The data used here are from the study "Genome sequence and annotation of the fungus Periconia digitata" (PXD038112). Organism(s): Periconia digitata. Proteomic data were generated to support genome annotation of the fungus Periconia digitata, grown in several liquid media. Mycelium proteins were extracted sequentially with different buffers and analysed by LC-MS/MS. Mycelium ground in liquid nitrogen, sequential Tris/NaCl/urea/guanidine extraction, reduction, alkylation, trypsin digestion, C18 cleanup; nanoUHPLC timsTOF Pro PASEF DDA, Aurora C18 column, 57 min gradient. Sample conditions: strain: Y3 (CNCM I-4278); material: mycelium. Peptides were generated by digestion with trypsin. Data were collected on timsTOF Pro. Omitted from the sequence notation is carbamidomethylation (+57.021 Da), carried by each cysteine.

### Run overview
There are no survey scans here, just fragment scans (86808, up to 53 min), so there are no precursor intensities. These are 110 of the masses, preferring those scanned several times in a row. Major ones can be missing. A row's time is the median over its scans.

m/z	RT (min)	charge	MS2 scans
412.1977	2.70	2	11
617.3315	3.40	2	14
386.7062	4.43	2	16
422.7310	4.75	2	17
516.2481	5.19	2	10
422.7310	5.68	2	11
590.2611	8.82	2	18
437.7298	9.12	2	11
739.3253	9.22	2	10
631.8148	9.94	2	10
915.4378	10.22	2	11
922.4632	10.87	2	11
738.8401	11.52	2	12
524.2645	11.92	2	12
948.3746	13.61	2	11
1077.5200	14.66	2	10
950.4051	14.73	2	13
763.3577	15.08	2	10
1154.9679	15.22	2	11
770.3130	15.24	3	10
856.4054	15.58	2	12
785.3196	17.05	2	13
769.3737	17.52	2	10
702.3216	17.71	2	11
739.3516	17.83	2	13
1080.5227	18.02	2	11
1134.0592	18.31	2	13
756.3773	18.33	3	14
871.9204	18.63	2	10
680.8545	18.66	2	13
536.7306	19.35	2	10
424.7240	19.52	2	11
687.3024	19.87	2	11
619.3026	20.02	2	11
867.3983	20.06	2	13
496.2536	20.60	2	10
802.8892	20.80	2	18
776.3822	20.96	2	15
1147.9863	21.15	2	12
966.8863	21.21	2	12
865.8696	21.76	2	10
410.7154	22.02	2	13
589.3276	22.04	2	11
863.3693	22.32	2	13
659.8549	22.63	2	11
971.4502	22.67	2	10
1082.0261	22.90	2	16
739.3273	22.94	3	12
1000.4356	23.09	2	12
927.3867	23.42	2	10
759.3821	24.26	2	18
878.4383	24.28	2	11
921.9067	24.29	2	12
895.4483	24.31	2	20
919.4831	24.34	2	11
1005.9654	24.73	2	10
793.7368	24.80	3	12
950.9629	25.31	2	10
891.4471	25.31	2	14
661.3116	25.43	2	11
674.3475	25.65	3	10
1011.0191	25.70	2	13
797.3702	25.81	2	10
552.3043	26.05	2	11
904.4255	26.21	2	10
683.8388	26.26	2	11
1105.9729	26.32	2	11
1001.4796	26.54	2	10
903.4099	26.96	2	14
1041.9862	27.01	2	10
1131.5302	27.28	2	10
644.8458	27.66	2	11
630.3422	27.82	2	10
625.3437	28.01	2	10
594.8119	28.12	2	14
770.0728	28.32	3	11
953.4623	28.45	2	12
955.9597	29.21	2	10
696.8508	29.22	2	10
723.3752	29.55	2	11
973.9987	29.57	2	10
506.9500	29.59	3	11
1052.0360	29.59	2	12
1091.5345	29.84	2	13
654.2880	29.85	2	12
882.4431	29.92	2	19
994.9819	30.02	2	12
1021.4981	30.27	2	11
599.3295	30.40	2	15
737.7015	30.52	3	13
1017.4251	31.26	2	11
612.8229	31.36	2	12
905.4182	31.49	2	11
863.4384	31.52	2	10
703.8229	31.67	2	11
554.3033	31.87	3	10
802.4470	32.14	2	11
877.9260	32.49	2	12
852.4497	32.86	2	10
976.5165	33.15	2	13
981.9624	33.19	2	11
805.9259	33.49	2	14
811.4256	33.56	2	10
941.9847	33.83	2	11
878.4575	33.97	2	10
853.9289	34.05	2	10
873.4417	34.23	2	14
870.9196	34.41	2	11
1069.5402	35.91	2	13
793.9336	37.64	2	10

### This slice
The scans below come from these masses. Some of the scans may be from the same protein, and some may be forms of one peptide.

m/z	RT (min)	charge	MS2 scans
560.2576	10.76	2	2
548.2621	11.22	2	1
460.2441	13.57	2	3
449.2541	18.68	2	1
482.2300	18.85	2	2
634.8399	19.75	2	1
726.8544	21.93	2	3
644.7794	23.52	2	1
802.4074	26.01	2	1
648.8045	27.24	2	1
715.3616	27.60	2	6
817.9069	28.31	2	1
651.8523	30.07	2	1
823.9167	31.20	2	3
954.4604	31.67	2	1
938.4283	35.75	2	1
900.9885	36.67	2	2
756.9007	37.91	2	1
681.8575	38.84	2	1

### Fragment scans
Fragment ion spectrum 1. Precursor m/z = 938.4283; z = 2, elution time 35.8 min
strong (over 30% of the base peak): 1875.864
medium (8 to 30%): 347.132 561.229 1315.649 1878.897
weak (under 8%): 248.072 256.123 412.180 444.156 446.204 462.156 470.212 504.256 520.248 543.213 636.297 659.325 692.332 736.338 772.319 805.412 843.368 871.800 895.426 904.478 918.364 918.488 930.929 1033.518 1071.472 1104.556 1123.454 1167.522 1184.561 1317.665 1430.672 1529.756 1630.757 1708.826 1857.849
Peak identities:
| m/z | ion |
|---|---|
| 692.332 | y6 |
| 805.412 | y7 |
| 904.478 | y8 |
| 1033.518 | y9 |
| 1104.556 | y10 |
| 1315.649 | y12 |
| 1430.672 | y13 |
| 1529.756 | y14 |
| 248.072 | b2 |
| 347.132 | b3 |
| 446.204 | b4 |
| 561.229 | b5 |
| 772.319 | b7 |
| 843.368 | b8 |
| 1071.472 | b10 |
| 1184.561 | b11 |
| 543.213 | b5-H2O |
| 1167.522 | b11-NH3 |
| 1875.864 | parent |
| 412.180 | internal-PNAE |
Top hit: SCVVDPNAEVLGMLDEK
ID confidence: near certain
Protein: CN hydrolase domain-containing protein (PDIGIT_LOCUS1626, A0A9W4U3K4)

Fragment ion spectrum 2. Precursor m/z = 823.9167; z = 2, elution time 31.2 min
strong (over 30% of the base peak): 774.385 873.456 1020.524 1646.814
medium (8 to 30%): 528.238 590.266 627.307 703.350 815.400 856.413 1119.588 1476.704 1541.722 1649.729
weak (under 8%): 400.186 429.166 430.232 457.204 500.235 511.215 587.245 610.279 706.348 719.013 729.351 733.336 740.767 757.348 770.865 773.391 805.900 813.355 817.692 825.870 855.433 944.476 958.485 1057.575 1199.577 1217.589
Peak identities:
| m/z | ion |
|---|---|
| 430.232 | y4 |
| 590.266 | y5 |
| 703.350 | y6 |
| 1020.524 | y9 |
| 1119.588 | y10 |
| 1476.704 | y13 |
| 400.186 | b4 |
| 528.238 | b5 |
| 627.307 | b6 |
| 774.385 | b7 |
| 873.456 | b8 |
| 944.476 | b9 |
| 1057.575 | b10 |
| 1217.589 | b11 |
| 511.215 | b5-NH3 |
| 610.279 | b6-NH3 |
| 757.348 | b7-NH3 |
| 855.433 | b8-H2O |
| 856.413 | b8-NH3 |
| 1199.577 | b11-H2O |
| 815.400 | parent-NH3²⁺ |
| 1646.814 | parent |
| 457.204 | internal-VDNQ |
Top hit: AVDNQVFVALCSPAR
ID confidence: near certain
Protein: CN hydrolase domain-containing protein (PDIGIT_LOCUS1626, A0A9W4U3K4)

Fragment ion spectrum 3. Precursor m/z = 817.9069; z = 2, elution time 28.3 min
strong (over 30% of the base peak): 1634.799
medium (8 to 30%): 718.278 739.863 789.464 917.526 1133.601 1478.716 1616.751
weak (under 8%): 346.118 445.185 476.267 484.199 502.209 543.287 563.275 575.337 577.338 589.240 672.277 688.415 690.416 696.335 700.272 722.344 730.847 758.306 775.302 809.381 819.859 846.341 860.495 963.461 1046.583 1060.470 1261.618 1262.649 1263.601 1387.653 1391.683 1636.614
Peak identities:
| m/z | ion |
|---|---|
| 476.267 | y4 |
| 575.337 | y5 |
| 688.415 | y6 |
| 789.464 | y7 |
| 860.495 | y8 |
| 917.526 | y9 |
| 1046.583 | y10 |
| 1133.601 | y11 |
| 1262.649 | y12 |
| 1391.683 | y13 |
| 696.335 | y13²⁺ |
| 1478.716 | y14 |
| 739.863 | y14²⁺ |
| 502.209 | b5 |
| 589.240 | b6 |
| 718.278 | b7 |
| 775.302 | b8 |
| 846.341 | b9 |
| 1060.470 | b11 |
| 1387.653 | b14 |
| 730.847 | y14-H2O²⁺ |
| 484.199 | b5-H2O |
| 700.272 | b7-H2O |
| 809.381 | parent-NH3²⁺ |
| 1634.799 | parent |
Top hit: GVSEESEGATIVDLTK
ID confidence: near certain
Protein: arginine--tRNA ligase (PDIGIT_LOCUS14096, A0A9W4XUA5)

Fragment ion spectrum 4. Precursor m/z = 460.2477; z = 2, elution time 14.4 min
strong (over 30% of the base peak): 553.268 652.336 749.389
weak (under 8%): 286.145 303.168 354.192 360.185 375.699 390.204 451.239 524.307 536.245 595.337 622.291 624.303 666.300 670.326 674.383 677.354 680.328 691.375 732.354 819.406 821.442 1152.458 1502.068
Peak identities:
| m/z | ion |
|---|---|
| 390.204 | y3 |
| 553.268 | y4 |
| 652.336 | y5 |
| 749.389 | y6 |
| 536.245 | y4-NH3 |
| 732.354 | y6-NH3 |
Top hit: GIPVYSQR
ID confidence: near certain
Protein: CN hydrolase domain-containing protein (PDIGIT_LOCUS1626, A0A9W4U3K4)

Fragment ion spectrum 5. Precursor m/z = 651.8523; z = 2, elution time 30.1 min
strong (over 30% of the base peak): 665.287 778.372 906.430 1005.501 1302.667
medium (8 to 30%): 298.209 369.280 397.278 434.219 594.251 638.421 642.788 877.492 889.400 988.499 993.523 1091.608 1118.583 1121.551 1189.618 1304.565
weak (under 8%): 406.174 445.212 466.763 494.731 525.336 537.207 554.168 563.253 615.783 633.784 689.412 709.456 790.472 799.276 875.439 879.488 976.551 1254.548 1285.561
Peak identities:
| m/z | ion |
|---|---|
| 434.219 | y4 |
| 594.251 | y5 |
| 665.287 | y6 |
| 778.372 | y7 |
| 906.430 | y8 |
| 1005.501 | y9 |
| 1118.583 | y10 |
| 1189.618 | y11 |
| 298.209 | b3 |
| 397.278 | b4 |
| 525.336 | b5 |
| 638.421 | b6 |
| 709.456 | b7 |
| 889.400 | y8-NH3 |
Top hit: LALVQLACTADK
ID confidence: near certain
Protein: CN hydrolase domain-containing protein (PDIGIT_LOCUS1626, A0A9W4U3K4)

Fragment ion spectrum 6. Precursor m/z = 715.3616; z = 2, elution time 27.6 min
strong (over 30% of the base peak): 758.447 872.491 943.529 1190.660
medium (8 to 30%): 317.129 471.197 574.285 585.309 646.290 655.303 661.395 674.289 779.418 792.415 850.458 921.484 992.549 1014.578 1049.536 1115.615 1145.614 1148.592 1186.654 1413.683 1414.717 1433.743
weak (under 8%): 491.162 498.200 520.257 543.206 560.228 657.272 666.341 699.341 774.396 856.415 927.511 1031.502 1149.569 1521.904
Peak identities: no ion series assigned
Top hit: no peptide assigned

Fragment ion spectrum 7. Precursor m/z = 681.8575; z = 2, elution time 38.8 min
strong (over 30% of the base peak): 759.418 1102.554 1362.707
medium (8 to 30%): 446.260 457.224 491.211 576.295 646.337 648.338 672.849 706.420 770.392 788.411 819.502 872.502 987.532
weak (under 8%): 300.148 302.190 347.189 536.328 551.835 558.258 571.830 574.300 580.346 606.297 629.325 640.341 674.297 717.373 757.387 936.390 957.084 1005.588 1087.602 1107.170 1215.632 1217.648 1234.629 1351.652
Peak identities:
| m/z | ion |
|---|---|
| 347.189 | y3 |
| 446.260 | y4 |
| 646.337 | y6 |
| 759.418 | y7 |
| 872.502 | y8 |
| 987.532 | y9 |
| 1102.554 | y10 |
| 1215.632 | y11 |
| 491.211 | b4 |
| 717.373 | b6 |
| 788.411 | b7 |
| 770.392 | b7-H2O |
| 672.849 | parent-H2O²⁺ |
| 1362.707 | parent |
| 457.224 | internal-LDDI |
Top hit: FLDDILAEVAEK
ID confidence: near certain
Protein: arginine--tRNA ligase (PDIGIT_LOCUS14096, A0A9W4XUA5)

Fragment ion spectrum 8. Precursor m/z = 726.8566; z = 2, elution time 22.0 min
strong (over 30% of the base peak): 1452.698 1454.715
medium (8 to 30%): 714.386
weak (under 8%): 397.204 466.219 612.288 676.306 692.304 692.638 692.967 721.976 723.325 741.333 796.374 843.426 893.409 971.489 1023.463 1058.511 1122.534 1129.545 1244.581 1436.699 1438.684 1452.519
Peak identities:
| m/z | ion |
|---|---|
| 893.409 | b7 |
Top hit: RFDVYPDVAEGGK
ID confidence: toss-up
Protein: CN hydrolase domain-containing protein (PDIGIT_LOCUS1626, A0A9W4U3K4), if the peptide is right

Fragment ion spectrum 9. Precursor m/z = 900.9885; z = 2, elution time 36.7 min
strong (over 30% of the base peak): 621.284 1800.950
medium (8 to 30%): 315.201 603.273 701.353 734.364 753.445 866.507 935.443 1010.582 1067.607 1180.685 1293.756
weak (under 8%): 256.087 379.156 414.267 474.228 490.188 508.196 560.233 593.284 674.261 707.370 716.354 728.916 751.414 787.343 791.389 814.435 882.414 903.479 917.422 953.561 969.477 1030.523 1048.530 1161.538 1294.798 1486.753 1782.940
Peak identities:
| m/z | ion |
|---|---|
| 315.201 | y3 |
| 414.267 | y4 |
| 753.445 | y7 |
| 953.561 | y9 |
| 1010.582 | y10 |
| 1067.607 | y11 |
| 1180.685 | y12 |
| 1293.756 | y13 |
| 728.916 | y14²⁺ |
| 508.196 | b5 |
| 621.284 | b6 |
| 734.364 | b7 |
| 791.389 | b8 |
| 935.443 | b10 |
| 1048.530 | b11 |
| 1486.753 | b15 |
| 256.087 | b3-H2O |
| 490.188 | b5-H2O |
| 603.273 | b6-H2O |
| 716.354 | b7-H2O |
| 917.422 | b10-H2O |
| 1030.523 | b11-H2O |
| 379.156 | internal-SGAY |
Top hit: ESGAYIIGGSIPELVPAK
ID confidence: near certain
Protein: CN hydrolase domain-containing protein (PDIGIT_LOCUS1626, A0A9W4U3K4)

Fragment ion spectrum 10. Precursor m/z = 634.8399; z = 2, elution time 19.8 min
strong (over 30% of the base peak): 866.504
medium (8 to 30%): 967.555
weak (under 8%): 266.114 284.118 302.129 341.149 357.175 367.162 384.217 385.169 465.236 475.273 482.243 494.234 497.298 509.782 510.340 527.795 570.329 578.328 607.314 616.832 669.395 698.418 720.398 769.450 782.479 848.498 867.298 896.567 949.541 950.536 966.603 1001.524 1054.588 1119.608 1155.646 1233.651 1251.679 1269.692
Peak identities:
| m/z | ion |
|---|---|
| 510.340 | y4 |
| 698.418 | y6 |
| 769.450 | y7 |
| 866.504 | y8 |
| 967.555 | y9 |
| 1054.588 | y10 |
| 527.795 | y10²⁺ |
| 1155.646 | y11 |
| 578.328 | y11²⁺ |
| 302.129 | b3 |
| 848.498 | y8-H2O |
| 949.541 | y9-H2O |
| 950.536 | y9-NH3 |
| 475.273 | y9-H2O²⁺ |
| 385.169 | b4-H2O |
| 357.175 | internal-STPA |
| 494.234 | internal-PATSH |
| 607.314 | internal-PATSHL |
Top hit: [+42.0106]-ATSTPATSHLLK
ID confidence: near certain
Protein: CN hydrolase domain-containing protein (PDIGIT_LOCUS1626, A0A9W4U3K4)

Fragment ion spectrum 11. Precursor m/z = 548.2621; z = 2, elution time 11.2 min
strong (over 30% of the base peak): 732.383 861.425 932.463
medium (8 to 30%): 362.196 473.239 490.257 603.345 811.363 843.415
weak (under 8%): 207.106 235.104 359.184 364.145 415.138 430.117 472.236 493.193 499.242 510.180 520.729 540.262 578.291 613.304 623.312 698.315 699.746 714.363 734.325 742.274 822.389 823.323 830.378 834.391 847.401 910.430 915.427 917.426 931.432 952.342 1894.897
Peak identities:
| m/z | ion |
|---|---|
| 362.196 | y4 |
| 490.257 | y5 |
| 603.345 | y6 |
| 732.383 | y7 |
| 861.425 | y8 |
| 932.463 | y9 |
| 235.104 | b2 |
| 364.145 | b3 |
| 493.193 | b4 |
| 734.325 | b6 |
| 473.239 | y5-NH3 |
| 714.363 | y7-H2O |
| 843.415 | y8-H2O |
| 915.427 | y9-NH3 |
| 931.432 | b9-H2O |
Top hit: YAEELQGASK
ID confidence: near certain
Protein: CN hydrolase domain-containing protein (PDIGIT_LOCUS1626, A0A9W4U3K4)

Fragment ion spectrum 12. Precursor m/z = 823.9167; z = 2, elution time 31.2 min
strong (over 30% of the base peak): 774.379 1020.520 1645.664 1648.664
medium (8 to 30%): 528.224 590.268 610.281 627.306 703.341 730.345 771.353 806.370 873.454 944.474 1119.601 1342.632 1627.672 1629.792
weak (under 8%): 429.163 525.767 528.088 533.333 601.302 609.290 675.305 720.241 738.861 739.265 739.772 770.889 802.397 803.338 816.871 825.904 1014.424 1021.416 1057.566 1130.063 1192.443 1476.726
The same precursor as scan 2 and at about the same time. Recurring here: scan 2's b7, b8, b9, b10, y5, y9, y10 and y13.
Peak identities:
| m/z | ion |
|---|---|
| 590.268 | y5 |
| 1020.520 | y9 |
| 1119.601 | y10 |
| 1476.726 | y13 |
| 738.861 | y13²⁺ |
| 627.306 | b6 |
| 774.379 | b7 |
| 873.454 | b8 |
| 944.474 | b9 |
| 1057.566 | b10 |
| 730.345 | y13-NH3²⁺ |
| 609.290 | b6-H2O |
| 610.281 | b6-NH3 |
Top hit: AVDNQVFVALCSPAR
ID confidence: near certain
Protein: CN hydrolase domain-containing protein (PDIGIT_LOCUS1626, A0A9W4U3K4)

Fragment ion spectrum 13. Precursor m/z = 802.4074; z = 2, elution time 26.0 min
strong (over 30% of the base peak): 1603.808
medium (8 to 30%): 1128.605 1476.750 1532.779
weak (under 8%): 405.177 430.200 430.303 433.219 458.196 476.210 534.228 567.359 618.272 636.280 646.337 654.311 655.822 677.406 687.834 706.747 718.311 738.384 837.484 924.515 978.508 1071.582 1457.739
Peak identities:
| m/z | ion |
|---|---|
| 430.303 | y4 |
| 567.359 | y5 |
| 837.484 | y8 |
| 924.515 | y9 |
| 1071.582 | y10 |
| 1128.605 | y11 |
| 646.337 | y12²⁺ |
| 738.384 | y14²⁺ |
| 1532.779 | y15 |
| 476.210 | b5 |
| 1457.739 | y14-H2O |
| 458.196 | b5-H2O |
| 1603.808 | parent |
Top hit: AGPSYGFSAAQHLGLK
ID confidence: near certain
Protein: arginine--tRNA ligase (PDIGIT_LOCUS14096, A0A9W4XUA5)

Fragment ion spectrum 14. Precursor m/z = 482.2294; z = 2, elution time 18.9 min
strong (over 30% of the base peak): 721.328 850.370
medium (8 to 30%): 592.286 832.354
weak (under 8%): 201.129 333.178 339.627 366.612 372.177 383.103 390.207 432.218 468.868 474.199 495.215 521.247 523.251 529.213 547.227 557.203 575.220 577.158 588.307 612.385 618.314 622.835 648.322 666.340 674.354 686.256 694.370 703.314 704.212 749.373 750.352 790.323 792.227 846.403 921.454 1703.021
Peak identities:
| m/z | ion |
|---|---|
| 390.207 | y3 |
| 521.247 | y4 |
| 592.286 | y5 |
| 721.328 | y6 |
| 850.370 | y7 |
| 372.177 | b3 |
| 703.314 | y6-H2O |
| 832.354 | y7-H2O |
Top hit: IEEAMGWK
ID confidence: near certain
Protein: arginine--tRNA ligase (PDIGIT_LOCUS14096, A0A9W4XUA5)

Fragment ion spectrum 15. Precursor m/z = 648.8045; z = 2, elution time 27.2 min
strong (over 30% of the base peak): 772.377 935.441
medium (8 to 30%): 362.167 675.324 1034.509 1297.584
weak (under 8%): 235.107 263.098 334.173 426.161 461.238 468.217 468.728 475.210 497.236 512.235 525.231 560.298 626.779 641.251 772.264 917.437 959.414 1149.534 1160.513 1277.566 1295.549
Peak identities:
| m/z | ion |
|---|---|
| 461.238 | y5 |
| 560.298 | y6 |
| 675.324 | y7 |
| 772.377 | y8 |
| 935.441 | y9 |
| 468.217 | y9²⁺ |
| 1034.509 | y10 |
| 1149.534 | y11 |
| 263.098 | b2 |
| 362.167 | b3 |
| 525.231 | b4 |
| 917.437 | y9-H2O |
| 235.107 | a2 |
| 334.173 | a3 |
| 497.236 | a4 |
| 512.235 | internal-PDVAE |
Top hit: FDVYPDVAEGGK
ID confidence: near certain
Protein: CN hydrolase domain-containing protein (PDIGIT_LOCUS1626, A0A9W4U3K4)

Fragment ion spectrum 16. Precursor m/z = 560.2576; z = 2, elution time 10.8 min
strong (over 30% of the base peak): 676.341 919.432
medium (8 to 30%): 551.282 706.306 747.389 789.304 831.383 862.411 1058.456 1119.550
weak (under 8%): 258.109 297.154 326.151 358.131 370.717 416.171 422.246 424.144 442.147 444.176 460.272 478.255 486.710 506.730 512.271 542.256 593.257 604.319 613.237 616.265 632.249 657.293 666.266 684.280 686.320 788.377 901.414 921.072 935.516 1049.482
Peak identities:
| m/z | ion |
|---|---|
| 460.272 | y4 |
| 676.341 | y6 |
| 747.389 | y7 |
| 862.411 | y8 |
| 919.432 | y9 |
| 258.109 | b3 |
| 444.176 | b5 |
| 901.414 | y9-H2O |
Top hit: AEGDASELEAK
ID confidence: near certain
Protein: arginine--tRNA ligase (PDIGIT_LOCUS14096, A0A9W4XUA5)

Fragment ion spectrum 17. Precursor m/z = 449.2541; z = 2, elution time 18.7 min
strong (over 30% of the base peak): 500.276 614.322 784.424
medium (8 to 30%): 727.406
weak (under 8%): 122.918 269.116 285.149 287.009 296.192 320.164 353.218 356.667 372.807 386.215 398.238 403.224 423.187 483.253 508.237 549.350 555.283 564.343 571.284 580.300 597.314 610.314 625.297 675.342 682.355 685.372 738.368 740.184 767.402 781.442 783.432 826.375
Peak identities:
| m/z | ion |
|---|---|
| 403.224 | y3 |
| 500.276 | y4 |
| 614.322 | y5 |
| 727.406 | y6 |
| 784.424 | y7 |
| 398.238 | b4 |
| 483.253 | y4-NH3 |
| 767.402 | y7-NH3 |
Top hit: LGLNPVER
ID confidence: near certain
Protein: arginine--tRNA ligase (PDIGIT_LOCUS14096, A0A9W4XUA5)

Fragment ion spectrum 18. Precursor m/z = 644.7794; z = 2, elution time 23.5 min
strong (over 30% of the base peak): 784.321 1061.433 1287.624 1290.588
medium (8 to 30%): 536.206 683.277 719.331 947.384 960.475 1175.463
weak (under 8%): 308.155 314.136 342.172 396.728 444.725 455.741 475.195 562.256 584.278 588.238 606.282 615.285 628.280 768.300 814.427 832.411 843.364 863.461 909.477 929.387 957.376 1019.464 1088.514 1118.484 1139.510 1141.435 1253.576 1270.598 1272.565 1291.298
Peak identities:
| m/z | ion |
|---|---|
| 536.206 | y4 |
| 683.277 | y5 |
| 784.321 | y6 |
| 947.384 | y7 |
| 1061.433 | y8 |
| 1175.463 | y9 |
| 588.238 | y9²⁺ |
| 342.172 | b3 |
| 606.282 | b5 |
| 929.387 | y7-H2O |
Top hit: INNYTFDMDR
ID confidence: near certain
Protein: arginine--tRNA ligase (PDIGIT_LOCUS14096, A0A9W4XUA5)

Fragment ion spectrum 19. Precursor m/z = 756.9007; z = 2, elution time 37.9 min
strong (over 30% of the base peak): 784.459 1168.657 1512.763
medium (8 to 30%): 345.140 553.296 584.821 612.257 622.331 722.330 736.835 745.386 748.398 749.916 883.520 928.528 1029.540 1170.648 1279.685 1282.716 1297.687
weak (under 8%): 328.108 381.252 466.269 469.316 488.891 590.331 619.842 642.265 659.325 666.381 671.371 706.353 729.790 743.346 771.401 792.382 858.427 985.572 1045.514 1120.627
Peak identities:
| m/z | ion |
|---|---|
| 671.371 | y5 |
| 784.459 | y6 |
| 883.520 | y7 |
| 1168.657 | y10 |
| 584.821 | y10²⁺ |
| 1297.687 | y11 |
| 345.140 | b3 |
| 553.296 | y4-NH3 |
| 1279.685 | y11-H2O |
| 328.108 | b3-NH3 |
| 612.257 | b6-H2O |
| 748.398 | parent-NH3²⁺ |
Top hit: SQEPSTVLTYLFK
ID confidence: very likely
Protein: arginine--tRNA ligase (PDIGIT_LOCUS14096, A0A9W4XUA5)

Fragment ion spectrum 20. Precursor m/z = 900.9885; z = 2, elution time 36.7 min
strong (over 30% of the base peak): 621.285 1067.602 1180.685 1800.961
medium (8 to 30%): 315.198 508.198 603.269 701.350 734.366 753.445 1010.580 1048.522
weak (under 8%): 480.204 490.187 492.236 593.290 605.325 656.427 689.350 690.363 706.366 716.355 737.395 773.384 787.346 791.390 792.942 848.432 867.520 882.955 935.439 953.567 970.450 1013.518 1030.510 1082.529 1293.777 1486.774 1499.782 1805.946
Same precursor as scan 9 and at about the same time. Recurring here: that scan's b15, y3, y7, y9, y10, y11, y12 and y13.
Peak identities:
| m/z | ion |
|---|---|
| 315.198 | y3 |
| 753.445 | y7 |
| 953.567 | y9 |
| 1010.580 | y10 |
| 1067.602 | y11 |
| 1180.685 | y12 |
| 1293.777 | y13 |
| 792.942 | y16²⁺ |
| 508.198 | b5 |
| 621.285 | b6 |
| 734.366 | b7 |
| 791.390 | b8 |
| 935.439 | b10 |
| 1048.522 | b11 |
| 1486.774 | b15 |
| 490.187 | b5-H2O |
| 603.269 | b6-H2O |
| 716.355 | b7-H2O |
| 773.384 | b8-H2O |
| 1030.510 | b11-H2O |
| 480.204 | a5 |
| 593.290 | a6 |
| 1800.961 | parent |
Top hit: ESGAYIIGGSIPELVPAK
ID confidence: near certain
Protein: CN hydrolase domain-containing protein (PDIGIT_LOCUS1626, A0A9W4U3K4)

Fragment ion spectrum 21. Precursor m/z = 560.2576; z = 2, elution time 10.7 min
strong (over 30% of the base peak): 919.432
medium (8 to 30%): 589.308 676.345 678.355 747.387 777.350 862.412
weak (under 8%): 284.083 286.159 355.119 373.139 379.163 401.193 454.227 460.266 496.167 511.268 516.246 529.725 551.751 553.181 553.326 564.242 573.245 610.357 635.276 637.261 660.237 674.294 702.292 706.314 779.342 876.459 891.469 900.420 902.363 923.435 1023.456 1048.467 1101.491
The same precursor as scan 16 and at about the same time. Shared peaks include scan 16's y4, y6, y7, y8 and y9.
Peak identities:
| m/z | ion |
|---|---|
| 460.266 | y4 |
| 589.308 | y5 |
| 676.345 | y6 |
| 747.387 | y7 |
| 862.412 | y8 |
| 919.432 | y9 |
| 1048.467 | y10 |
| 373.139 | b4 |
| 660.237 | b7 |
| 902.363 | b9 |
| 286.159 | y5-H2O²⁺ |
| 355.119 | b4-H2O |
| 551.751 | parent-NH3²⁺ |
Top hit: AEGDASELEAK
ID confidence: near certain
Protein: arginine--tRNA ligase (PDIGIT_LOCUS14096, A0A9W4XUA5)

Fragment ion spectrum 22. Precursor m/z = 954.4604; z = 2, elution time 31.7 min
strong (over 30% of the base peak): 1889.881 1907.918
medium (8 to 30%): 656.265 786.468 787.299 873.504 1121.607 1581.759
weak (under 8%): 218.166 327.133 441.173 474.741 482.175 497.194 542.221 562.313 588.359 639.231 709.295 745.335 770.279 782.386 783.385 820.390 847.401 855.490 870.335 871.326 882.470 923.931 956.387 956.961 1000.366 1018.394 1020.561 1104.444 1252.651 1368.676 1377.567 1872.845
Peak identities:
| m/z | ion |
|---|---|
| 588.359 | y6 |
| 786.468 | y8 |
| 873.504 | y9 |
| 1020.561 | y10 |
| 1121.607 | y11 |
| 1252.651 | y12 |
| 1581.759 | y15 |
| 327.133 | b2 |
| 441.173 | b3 |
| 542.221 | b4 |
| 656.265 | b5 |
| 787.299 | b6 |
| 1377.567 | b12 |
| 855.490 | y9-H2O |
| 782.386 | y15-H2O²⁺ |
| 639.231 | b5-NH3 |
| 770.279 | b6-NH3 |
| 870.335 | b7-H2O |
| 871.326 | b7-NH3 |
| 1018.394 | b8-NH3 |
| 1104.444 | b9-H2O |
| 1907.918 | parent |
Top hit: YYNTNMTFSPTGSLIAK
ID confidence: near certain
Protein: CN hydrolase domain-containing protein (PDIGIT_LOCUS1626, A0A9W4U3K4)

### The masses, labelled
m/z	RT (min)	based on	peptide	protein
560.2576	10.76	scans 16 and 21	AEGDASELEAK	arginine--tRNA ligase (A0A9W4XUA5)
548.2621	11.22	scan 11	YAEELQGASK	CN hydrolase domain-containing protein (A0A9W4U3K4)
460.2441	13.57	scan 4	GIPVYSQR	CN hydrolase domain-containing protein (A0A9W4U3K4)
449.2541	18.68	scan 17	LGLNPVER	arginine--tRNA ligase (A0A9W4XUA5)
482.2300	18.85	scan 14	IEEAMGWK	arginine--tRNA ligase (A0A9W4XUA5)
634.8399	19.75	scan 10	[+42.0106]-ATSTPATSHLLK	CN hydrolase domain-containing protein (A0A9W4U3K4)
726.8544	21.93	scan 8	RFDVYPDVAEGGK (uncertain)	CN hydrolase domain-containing protein (A0A9W4U3K4), if the peptide is right
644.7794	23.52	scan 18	INNYTFDMDR	arginine--tRNA ligase (A0A9W4XUA5)
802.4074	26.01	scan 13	AGPSYGFSAAQHLGLK	arginine--tRNA ligase (A0A9W4XUA5)
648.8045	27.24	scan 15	FDVYPDVAEGGK	CN hydrolase domain-containing protein (A0A9W4U3K4)
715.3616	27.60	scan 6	unknown	-
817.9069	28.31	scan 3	GVSEESEGATIVDLTK	arginine--tRNA ligase (A0A9W4XUA5)
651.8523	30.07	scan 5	LALVQLACTADK	CN hydrolase domain-containing protein (A0A9W4U3K4)
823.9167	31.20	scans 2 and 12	AVDNQVFVALCSPAR	CN hydrolase domain-containing protein (A0A9W4U3K4)
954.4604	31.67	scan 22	YYNTNMTFSPTGSLIAK	CN hydrolase domain-containing protein (A0A9W4U3K4)
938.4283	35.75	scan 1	SCVVDPNAEVLGMLDEK	CN hydrolase domain-containing protein (A0A9W4U3K4)
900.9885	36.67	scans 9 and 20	ESGAYIIGGSIPELVPAK	CN hydrolase domain-containing protein (A0A9W4U3K4)
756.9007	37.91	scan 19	SQEPSTVLTYLFK	arginine--tRNA ligase (A0A9W4XUA5)
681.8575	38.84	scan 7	FLDDILAEVAEK	arginine--tRNA ligase (A0A9W4XUA5)

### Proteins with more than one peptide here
- Scans 1, 2, 4, 5, 9, 10, 11, 12, 15, 20 and 22: 9 peptides of CN hydrolase domain-containing protein (PDIGIT_LOCUS1626, A0A9W4U3K4). These scans cover residues 2-13, 18-29, 69-78, 99-116, 147-163, 251-265, 277-293, 312-319 and 321-332 of its 336 residues. Scan 8 may belong here too.
- Scans 3, 7, 13, 14, 16, 17, 18, 19 and 21: 8 peptides of arginine--tRNA ligase (PDIGIT_LOCUS14096, A0A9W4XUA5). These scans cover residues 207-222, 337-347, 425-440, 497-504, 530-541, 581-590, 662-674 and 717-724 of its 725 residues.